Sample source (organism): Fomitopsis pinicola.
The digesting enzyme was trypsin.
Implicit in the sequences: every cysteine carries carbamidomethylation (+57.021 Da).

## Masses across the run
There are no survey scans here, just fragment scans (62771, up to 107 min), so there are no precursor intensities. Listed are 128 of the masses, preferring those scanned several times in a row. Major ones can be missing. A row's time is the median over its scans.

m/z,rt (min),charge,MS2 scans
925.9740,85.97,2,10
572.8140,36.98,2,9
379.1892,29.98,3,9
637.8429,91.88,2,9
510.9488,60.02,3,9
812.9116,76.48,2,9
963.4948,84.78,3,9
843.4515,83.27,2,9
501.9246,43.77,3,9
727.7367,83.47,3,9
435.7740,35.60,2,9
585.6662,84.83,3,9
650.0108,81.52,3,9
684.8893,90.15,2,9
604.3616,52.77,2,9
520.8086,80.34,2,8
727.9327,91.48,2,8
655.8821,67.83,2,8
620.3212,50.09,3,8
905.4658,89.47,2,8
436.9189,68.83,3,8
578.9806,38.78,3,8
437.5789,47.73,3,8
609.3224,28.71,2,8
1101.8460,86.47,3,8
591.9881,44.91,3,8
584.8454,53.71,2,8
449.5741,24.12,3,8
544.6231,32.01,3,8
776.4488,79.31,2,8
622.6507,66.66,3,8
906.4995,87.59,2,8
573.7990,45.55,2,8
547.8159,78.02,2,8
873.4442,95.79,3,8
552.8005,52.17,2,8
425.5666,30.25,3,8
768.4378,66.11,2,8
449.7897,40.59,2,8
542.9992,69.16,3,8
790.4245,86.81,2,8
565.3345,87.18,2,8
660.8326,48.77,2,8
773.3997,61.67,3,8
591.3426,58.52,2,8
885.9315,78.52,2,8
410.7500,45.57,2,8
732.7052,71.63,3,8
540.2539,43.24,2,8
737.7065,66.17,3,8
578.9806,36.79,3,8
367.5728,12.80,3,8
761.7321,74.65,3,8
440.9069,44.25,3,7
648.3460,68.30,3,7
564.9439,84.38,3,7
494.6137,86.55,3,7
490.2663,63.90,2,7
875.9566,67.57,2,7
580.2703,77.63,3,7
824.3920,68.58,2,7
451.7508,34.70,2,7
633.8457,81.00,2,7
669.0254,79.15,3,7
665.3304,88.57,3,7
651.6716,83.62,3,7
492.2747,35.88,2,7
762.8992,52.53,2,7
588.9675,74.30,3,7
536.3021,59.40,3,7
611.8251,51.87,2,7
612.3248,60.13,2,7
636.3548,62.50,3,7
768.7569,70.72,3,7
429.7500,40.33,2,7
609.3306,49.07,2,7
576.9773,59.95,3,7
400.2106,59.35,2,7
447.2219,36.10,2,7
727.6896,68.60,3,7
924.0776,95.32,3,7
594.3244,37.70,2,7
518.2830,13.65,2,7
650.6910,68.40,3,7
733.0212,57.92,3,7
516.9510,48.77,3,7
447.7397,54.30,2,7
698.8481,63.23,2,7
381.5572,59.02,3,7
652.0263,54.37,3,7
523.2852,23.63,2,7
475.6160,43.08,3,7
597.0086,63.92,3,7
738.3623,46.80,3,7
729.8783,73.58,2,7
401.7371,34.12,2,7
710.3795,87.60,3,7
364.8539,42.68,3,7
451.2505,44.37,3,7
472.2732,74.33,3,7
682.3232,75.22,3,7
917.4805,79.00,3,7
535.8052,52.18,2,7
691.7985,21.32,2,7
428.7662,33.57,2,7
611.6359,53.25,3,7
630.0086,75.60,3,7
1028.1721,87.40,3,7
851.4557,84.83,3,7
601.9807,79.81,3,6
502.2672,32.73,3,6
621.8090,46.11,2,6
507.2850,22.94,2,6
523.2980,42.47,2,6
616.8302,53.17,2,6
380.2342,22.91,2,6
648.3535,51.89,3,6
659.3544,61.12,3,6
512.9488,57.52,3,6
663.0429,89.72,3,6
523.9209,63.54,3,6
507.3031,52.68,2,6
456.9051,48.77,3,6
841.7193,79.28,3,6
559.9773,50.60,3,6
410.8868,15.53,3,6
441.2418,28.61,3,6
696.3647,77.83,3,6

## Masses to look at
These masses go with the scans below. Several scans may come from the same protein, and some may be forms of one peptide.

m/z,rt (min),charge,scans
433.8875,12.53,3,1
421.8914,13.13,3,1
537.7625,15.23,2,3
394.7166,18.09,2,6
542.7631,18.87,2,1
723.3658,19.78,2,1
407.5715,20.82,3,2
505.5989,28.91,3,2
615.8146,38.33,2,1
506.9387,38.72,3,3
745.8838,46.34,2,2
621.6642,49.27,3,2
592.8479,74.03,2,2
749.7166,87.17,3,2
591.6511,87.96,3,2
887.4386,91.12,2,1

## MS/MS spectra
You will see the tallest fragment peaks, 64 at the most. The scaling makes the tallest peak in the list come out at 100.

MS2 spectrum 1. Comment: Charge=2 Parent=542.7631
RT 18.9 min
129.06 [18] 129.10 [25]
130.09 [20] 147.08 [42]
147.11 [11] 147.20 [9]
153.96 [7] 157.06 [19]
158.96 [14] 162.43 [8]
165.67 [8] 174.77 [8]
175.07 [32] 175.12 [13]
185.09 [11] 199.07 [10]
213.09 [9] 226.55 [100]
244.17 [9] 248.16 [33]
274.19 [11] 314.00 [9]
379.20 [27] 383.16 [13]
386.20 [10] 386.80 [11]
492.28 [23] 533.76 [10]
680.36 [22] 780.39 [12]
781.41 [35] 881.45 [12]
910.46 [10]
Candidate sequences:
1. SSETSTIMTK 99%
Matched peaks:
147.08 a2
781.41 y7
248.16 y2
175.07 b2
379.20 y3
129.10 y1-18
492.28 y4
680.36 y6
130.09 y1-17
157.06 b2-18
147.11 y1
533.76 prec-18^2+
910.46 y8

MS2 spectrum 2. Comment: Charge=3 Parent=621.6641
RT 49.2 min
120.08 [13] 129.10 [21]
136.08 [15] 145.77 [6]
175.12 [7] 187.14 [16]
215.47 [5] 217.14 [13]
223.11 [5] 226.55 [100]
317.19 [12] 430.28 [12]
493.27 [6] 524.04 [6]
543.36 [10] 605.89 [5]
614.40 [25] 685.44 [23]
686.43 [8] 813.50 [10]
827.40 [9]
Candidate sequences:
1. MLKQYEEQQAALLAAR 90%
Matched peaks:
614.40 y6
685.44 y7
136.08 immonium Y
217.14 a2
430.28 y4
317.19 y3
543.36 y5
813.50 y8
175.12 y1

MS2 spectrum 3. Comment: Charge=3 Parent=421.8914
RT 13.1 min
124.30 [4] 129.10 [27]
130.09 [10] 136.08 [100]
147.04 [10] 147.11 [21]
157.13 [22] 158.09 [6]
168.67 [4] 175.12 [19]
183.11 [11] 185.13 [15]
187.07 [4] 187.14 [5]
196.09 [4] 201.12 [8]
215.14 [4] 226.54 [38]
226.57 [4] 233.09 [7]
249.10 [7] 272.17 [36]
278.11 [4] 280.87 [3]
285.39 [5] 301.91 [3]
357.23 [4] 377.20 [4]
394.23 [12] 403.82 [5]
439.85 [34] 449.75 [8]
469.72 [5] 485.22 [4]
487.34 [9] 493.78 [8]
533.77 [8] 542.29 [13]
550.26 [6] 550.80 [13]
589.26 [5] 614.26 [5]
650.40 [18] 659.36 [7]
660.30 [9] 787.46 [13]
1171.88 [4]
Candidate sequences:
1. YNAQHYALRK 99%
Matched peaks:
136.08 immonium Y
129.10 y1-18
157.13 internal AL-28
147.11 y1
650.40 y5
185.13 internal AL
787.46 y6
550.80 y9^2+
542.29 y9-17^2+
394.23 y6^2+
130.09 y1-17
487.34 y4
449.75 y7-17^2+
493.78 y8^2+
614.26 b5
278.11 b2

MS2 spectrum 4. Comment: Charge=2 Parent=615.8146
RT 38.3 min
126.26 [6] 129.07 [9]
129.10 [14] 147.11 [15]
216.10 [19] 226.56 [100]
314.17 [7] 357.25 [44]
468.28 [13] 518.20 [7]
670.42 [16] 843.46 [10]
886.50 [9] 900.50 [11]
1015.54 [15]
Candidate sequences:
1. TNDTEALEPLK 99%
Matched peaks:
357.25 y3
216.10 b2
670.42 y6
1015.54 y9
147.11 y1
129.10 y1-18
468.28 y4-18
900.50 y8
314.17 internal EAL

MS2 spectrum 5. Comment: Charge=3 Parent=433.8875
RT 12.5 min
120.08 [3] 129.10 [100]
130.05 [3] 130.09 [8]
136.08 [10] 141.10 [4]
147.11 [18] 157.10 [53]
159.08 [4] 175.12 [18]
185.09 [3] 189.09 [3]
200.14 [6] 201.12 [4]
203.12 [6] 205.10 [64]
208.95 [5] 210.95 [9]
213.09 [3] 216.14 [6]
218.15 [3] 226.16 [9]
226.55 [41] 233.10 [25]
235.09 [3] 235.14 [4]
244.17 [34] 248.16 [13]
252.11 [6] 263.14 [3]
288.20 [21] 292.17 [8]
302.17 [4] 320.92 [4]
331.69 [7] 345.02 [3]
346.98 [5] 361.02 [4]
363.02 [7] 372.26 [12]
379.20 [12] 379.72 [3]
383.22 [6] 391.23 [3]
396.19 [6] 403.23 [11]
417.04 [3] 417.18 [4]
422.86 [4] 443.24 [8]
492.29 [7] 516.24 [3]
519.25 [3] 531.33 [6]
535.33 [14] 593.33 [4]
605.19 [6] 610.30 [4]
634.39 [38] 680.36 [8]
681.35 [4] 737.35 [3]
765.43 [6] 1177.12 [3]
Relative to scan 1, the neutral mass is about 215.13 Da heavier. Shared peaks include scan 1's y1, y2, y3, y4 and y6.
Candidate sequences:
1. SKSSETSTIMTK 90%
Matched peaks:
129.10 y1-18
147.11 y1
248.16 y2
379.20 y3
130.09 y1-17
680.36 y6
492.29 y4
331.69 y6-18^2+
216.14 b2
593.33 y5
519.25 b5

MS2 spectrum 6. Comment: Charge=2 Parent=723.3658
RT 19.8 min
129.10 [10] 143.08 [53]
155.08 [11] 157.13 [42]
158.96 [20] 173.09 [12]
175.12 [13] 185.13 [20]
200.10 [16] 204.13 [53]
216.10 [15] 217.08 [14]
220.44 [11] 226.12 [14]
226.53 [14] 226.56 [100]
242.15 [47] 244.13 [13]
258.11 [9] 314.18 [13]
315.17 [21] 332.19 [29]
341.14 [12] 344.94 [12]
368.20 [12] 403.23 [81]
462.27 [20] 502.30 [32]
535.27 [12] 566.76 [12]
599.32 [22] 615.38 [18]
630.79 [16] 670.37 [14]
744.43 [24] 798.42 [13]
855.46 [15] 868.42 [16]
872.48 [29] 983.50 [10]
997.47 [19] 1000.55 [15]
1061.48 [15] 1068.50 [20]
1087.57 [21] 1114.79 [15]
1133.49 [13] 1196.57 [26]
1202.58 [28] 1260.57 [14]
Candidate sequences:
1. AATDSQQEIVAQGK 99%
Matched peaks:
403.23 y4
143.08 b2
204.13 y2
502.30 y5
332.19 y3
872.48 y8
744.43 y7
1087.57 y10
315.17 y3-17
615.38 y6
200.10 internal AQ
1000.55 y9
855.46 y8-17
216.10 internal SQ
226.12 b3-18
217.08 internal TD
244.13 b3
314.18 y3-18
173.09 internal AT
341.14 b4-18
155.08 internal AT-18
129.10 y1-18
258.11 internal QE

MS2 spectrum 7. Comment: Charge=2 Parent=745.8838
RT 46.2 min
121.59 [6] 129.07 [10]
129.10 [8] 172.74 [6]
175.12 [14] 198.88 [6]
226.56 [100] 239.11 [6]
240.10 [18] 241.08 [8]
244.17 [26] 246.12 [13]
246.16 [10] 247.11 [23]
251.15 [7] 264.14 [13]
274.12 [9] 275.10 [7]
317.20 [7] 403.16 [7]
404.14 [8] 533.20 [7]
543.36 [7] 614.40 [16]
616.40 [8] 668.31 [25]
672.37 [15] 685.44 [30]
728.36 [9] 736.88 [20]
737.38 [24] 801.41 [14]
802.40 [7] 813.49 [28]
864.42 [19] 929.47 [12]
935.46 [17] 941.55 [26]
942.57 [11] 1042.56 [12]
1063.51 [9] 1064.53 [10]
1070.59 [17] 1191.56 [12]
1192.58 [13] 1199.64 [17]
Compared with scan 2, the neutral mass is about 372.22 Da lighter. Shared peaks include that scan's y1, y3, y5, y6, y7 and y8.
Candidate sequences:
1. QYEEQQAALLAAR 99%
Matched peaks:
685.44 y7
813.49 y8
941.55 y9
737.38 prec-17^2+
736.88 prec-18^2+
1070.59 y10
1199.64 y11
614.40 y6
175.12 y1
264.14 a2
246.16 y2
274.12 b2-18
404.14 b3-17
403.16 b3-18
317.20 y3
275.10 b2-17
543.36 y5
Another precursor seems to contribute: HLGPLDSSGAQQLQEASAAQPK [z=3] - y2 244.17, b2 251.15, y7 672.37, y8 801.41, b9 864.42, y9 929.47, b10 935.46, b11 1063.51

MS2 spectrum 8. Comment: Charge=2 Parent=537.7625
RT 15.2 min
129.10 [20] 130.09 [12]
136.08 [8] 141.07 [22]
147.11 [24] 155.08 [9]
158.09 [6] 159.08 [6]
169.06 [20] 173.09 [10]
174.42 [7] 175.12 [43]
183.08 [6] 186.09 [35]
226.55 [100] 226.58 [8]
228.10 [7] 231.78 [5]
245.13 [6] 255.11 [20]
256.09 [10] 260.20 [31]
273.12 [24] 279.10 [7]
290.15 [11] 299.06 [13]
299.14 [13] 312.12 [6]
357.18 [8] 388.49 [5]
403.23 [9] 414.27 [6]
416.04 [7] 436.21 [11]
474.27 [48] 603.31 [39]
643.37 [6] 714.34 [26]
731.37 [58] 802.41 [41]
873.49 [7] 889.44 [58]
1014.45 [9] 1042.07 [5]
Candidate sequences:
1. ANSAQEAIDR 99%
Matched peaks:
731.37 y6
889.44 y8
474.27 y4
175.12 y1
802.41 y7
603.31 y5
186.09 b2
714.34 y6-17
273.12 b3
141.07 internal SA-18
255.11 b3-18
169.06 b2-17
290.15 y2
436.21 y8-18^2+
256.09 b3-17
403.23 y3
357.18 y6-18^2+
158.09 a2
159.08 internal SA
245.13 a3

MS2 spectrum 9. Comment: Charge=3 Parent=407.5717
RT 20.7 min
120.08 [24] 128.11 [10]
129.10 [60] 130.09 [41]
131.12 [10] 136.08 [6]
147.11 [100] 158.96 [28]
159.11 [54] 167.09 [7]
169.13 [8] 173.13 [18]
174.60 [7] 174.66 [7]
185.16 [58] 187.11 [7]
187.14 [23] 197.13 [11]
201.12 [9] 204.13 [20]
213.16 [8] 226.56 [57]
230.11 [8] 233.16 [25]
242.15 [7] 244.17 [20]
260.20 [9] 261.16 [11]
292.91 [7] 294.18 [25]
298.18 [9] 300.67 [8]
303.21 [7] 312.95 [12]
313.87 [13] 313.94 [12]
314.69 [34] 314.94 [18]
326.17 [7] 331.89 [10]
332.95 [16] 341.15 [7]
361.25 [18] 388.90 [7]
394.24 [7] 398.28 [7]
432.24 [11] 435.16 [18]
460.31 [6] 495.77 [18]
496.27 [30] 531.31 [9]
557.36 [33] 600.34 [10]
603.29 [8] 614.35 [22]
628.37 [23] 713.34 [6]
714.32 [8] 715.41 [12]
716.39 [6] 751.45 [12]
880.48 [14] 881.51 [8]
Candidate sequences:
1. VLQEGHPVTIK 99%
Matched peaks:
147.11 y1
129.10 y1-18
185.16 a2
130.09 y1-17
557.36 y5
496.27 y9-17^2+
495.77 y9-18^2+
361.25 y3
880.48 y8
751.45 y7
432.24 y8-17^2+
260.20 y2
298.18 internal PVT
213.16 b2
460.31 y4

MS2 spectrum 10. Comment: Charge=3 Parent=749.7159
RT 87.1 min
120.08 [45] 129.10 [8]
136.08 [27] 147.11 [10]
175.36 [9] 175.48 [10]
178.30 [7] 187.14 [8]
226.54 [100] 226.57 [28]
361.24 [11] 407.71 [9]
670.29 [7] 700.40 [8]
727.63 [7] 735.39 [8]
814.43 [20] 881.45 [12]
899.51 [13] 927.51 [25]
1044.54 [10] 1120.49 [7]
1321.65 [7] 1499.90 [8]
Candidate sequences:
1. LRPEFNGLFEYEEYVTLK 90%
Matched peaks:
120.08 immonium F
136.08 immonium Y
927.51 b8
814.43 b7
899.51 a8
881.45 y7
361.24 y3
1044.54 y8
147.11 y1
407.71 b7^2+
129.10 y1-18
735.39 y6-17

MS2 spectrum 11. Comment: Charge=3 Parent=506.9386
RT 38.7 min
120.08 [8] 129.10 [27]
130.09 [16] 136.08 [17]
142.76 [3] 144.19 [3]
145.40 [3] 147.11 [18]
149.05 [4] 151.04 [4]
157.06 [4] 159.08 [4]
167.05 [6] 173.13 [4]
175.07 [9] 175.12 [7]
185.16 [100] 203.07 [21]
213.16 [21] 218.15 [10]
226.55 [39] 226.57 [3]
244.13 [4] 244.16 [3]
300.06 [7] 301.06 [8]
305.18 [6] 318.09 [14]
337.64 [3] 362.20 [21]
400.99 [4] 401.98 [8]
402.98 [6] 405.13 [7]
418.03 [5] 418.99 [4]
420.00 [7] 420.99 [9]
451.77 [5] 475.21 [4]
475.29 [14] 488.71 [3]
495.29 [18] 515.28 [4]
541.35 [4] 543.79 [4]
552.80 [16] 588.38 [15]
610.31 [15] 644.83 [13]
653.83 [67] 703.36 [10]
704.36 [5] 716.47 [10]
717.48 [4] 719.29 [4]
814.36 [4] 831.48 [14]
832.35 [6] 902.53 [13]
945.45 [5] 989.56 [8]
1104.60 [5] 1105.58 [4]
Candidate sequences:
1. LVSDDSADKLIGSAK 99%
Matched peaks:
185.16 a2
653.83 y13^2+
129.10 y1-18
203.07 internal SD
362.20 y4
213.16 b2
495.29 y10^2+
147.11 y1
552.80 y11^2+
130.09 y1-17
588.38 y6
610.31 y12^2+
831.48 y8
475.29 y5
318.09 internal SDD
902.53 y9
644.83 y13-18^2+
716.47 y7
218.15 y2
703.36 y14^2+
175.07 internal SD-28
989.56 y10
405.13 internal SDDS
305.18 y3
1104.60 y11
451.77 y9^2+
543.79 y11-18^2+
244.13 internal DK
159.08 internal SA

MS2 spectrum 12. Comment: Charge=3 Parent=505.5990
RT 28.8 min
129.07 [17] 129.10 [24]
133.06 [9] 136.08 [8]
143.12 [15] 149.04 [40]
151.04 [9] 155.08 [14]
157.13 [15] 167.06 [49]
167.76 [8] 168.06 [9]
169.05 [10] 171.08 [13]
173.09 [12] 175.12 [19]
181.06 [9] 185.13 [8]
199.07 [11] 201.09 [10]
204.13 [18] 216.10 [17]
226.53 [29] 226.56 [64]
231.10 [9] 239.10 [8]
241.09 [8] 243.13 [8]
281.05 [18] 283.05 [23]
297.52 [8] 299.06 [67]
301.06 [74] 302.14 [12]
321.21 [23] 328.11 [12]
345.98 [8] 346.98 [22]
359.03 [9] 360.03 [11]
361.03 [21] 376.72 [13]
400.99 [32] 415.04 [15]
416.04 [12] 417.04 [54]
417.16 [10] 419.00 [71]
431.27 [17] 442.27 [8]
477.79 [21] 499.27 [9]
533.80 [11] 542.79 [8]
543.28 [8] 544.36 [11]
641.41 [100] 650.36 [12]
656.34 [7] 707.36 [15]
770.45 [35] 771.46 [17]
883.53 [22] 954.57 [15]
Against scan 4, the neutral mass is about 284.16 Da heavier. Recurring here: that scan's b2. Moved by the same mass: that scan's y1 to 431.27 (y3 here), y3 to 641.41 (y5 here), y6 to 954.57 (y8 here).
Candidate sequences:
1. TNDTEALEPLKQR 99%
Matched peaks:
641.41 y5
770.45 y6
321.21 y5^2+
883.53 y7
477.79 y8^2+
175.12 y1
431.27 y3
216.10 b2
954.57 y8
376.72 y6-18^2+
302.14 internal TEA
650.36 y11^2+
199.07 b2-17
533.80 y9-17^2+
544.36 y4
417.16 internal DTEA
442.27 y7^2+

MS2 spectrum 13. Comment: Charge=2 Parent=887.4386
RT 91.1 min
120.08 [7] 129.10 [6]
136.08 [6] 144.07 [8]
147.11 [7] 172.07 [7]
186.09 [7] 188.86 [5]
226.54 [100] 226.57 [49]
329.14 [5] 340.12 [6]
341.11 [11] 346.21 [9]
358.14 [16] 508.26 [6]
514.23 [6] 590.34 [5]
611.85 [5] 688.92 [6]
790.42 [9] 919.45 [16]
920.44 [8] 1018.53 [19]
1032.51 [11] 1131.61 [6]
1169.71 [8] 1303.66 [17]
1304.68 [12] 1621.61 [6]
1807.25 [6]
Candidate sequences:
1. ANGDLGDIVEAEMLGAAK 50%
2. ANGDIGDIVEAEMLGAAK 50%
These differ only by I and L, which have the same mass.
Matched peaks, taking the likeliest candidate:
1018.53 y10
1303.66 y13
358.14 b4
919.45 y9
341.11 b4-17
346.21 y4
790.42 y8
147.11 y1
186.09 b2
1131.61 y11
129.10 y1-18
340.12 b4-18
590.34 y6

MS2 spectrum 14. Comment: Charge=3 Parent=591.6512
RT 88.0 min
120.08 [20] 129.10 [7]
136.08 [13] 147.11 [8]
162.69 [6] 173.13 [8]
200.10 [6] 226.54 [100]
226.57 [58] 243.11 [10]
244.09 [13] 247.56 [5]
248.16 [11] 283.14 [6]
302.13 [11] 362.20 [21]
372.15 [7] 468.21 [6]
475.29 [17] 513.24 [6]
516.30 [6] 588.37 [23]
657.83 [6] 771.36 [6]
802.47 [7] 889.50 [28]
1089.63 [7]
Candidate sequences:
1. GANELAQSLSDVLINTK 99%
Matched peaks:
889.50 y8
588.37 y5
362.20 y3
475.29 y4
302.13 internal SDV
248.16 y2
243.11 b3
147.11 y1
802.47 y7
129.10 y1-18
1089.63 y10
372.15 b4
771.36 b8
468.21 b5-17

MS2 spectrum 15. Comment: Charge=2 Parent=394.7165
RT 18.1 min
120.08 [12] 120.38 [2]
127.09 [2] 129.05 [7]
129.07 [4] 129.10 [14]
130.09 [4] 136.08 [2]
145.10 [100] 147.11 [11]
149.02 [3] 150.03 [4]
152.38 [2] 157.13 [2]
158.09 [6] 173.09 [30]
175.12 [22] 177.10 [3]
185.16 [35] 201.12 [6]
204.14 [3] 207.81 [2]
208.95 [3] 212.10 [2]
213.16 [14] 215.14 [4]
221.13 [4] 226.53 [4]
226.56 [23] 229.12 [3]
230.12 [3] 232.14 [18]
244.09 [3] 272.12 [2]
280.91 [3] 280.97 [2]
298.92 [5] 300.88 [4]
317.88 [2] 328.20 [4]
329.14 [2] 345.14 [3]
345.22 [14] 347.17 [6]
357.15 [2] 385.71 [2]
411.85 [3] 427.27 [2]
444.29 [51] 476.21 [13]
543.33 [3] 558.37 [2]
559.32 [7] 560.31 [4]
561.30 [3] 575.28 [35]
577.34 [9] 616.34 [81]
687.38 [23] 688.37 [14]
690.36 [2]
Candidate sequences:
1. TAGDVGLR 99%
Matched peaks:
145.10 a2
616.34 y6
444.29 y4
173.09 b2
687.38 y7
175.12 y1
345.22 y3
559.32 y5
158.09 y1-17
129.07 internal AG
328.20 y3-17
230.12 b3
244.09 internal AGD
345.14 b4
272.12 internal GDV
385.71 prec-18^2+
212.10 b3-18
427.27 y4-17

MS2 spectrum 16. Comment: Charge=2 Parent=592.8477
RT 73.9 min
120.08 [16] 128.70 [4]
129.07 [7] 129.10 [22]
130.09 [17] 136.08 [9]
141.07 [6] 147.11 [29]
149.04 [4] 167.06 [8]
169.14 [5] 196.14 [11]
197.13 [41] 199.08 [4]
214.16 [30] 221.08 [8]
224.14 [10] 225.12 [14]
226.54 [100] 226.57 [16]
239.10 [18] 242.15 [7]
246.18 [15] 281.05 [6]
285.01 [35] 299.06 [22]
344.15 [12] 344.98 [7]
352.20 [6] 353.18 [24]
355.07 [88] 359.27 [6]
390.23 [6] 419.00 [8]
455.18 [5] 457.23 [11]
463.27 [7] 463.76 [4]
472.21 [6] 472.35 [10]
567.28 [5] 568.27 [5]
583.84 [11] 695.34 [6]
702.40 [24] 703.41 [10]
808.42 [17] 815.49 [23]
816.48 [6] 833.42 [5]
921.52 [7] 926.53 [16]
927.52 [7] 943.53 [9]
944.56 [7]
Candidate sequences:
1. QLQIDDLLVK 99%
Matched peaks:
214.16 a2
147.11 y1
702.40 y6
353.18 b3-17
815.49 y7
129.10 y1-18
130.09 y1-17
808.42 b7-18
926.53 y8-17
246.18 y2
225.12 b2-17
344.15 internal IDD
583.84 prec-18^2+
457.23 internal IDDL
472.35 y4
224.14 b2-18
943.53 y8
463.27 y8-18^2+
242.15 b2
921.52 b8-18
695.34 b6-18
472.21 internal QIDD
359.27 y3
352.20 b3-18
463.76 y8-17^2+

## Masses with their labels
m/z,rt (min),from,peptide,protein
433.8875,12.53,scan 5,SKSSETSTIMTK,Cytoskeleton assembly control protein (S8EA64)
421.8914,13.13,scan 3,YNAQHYALRK,Cytoskeleton assembly control protein (S8EA64)
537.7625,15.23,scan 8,ANSAQEAIDR,Cytoskeleton assembly control protein (S8EA64)
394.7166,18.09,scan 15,TAGDVGLR,Cytoskeleton assembly control protein (S8EA64)
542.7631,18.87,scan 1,SSETSTIMTK,Cytoskeleton assembly control protein (S8EA64)
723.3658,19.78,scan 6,AATDSQQEIVAQGK,Cytoskeleton assembly control protein (S8EA64)
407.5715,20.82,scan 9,VLQEGHPVTIK,Cytoskeleton assembly control protein (S8EA64)
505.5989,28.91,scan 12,TNDTEALEPLKQR,Cytoskeleton assembly control protein (S8EA64)
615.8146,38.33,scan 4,TNDTEALEPLK,Cytoskeleton assembly control protein (S8EA64)
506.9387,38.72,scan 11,LVSDDSADKLIGSAK,Cytoskeleton assembly control protein (S8EA64)
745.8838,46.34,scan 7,QYEEQQAALLAAR,Cytoskeleton assembly control protein (S8EA64)
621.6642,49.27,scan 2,MLKQYEEQQAALLAAR,Cytoskeleton assembly control protein (S8EA64)
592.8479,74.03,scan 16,QLQIDDLLVK,Cytoskeleton assembly control protein (S8EA64)
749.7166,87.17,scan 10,LRPEFNGLFEYEEYVTLK,Cytoskeleton assembly control protein (S8EA64)
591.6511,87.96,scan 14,GANELAQSLSDVLINTK,Cytoskeleton assembly control protein (S8EA64)
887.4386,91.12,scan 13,ANGDLGDIVEAEMLGAAK (I or L uncertain),Cytoskeleton assembly control protein (S8EA64)

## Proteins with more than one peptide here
- Scans 1, 2, 3, 4, 5, 6, 7, 8, 9, 10, 11, 12, 13, 14, 15 and 16: 16 peptides of Cytoskeleton assembly control protein (FOMPIDRAFT_1144834, S8EA64, Fomitopsis schrenkii). These scans cover residues 94-104, 148-165, 236-258, 324-339, 486-495, 555-566, 582-591, 727-743, 748-770, 827-844 and 894-907 of its 1069 residues.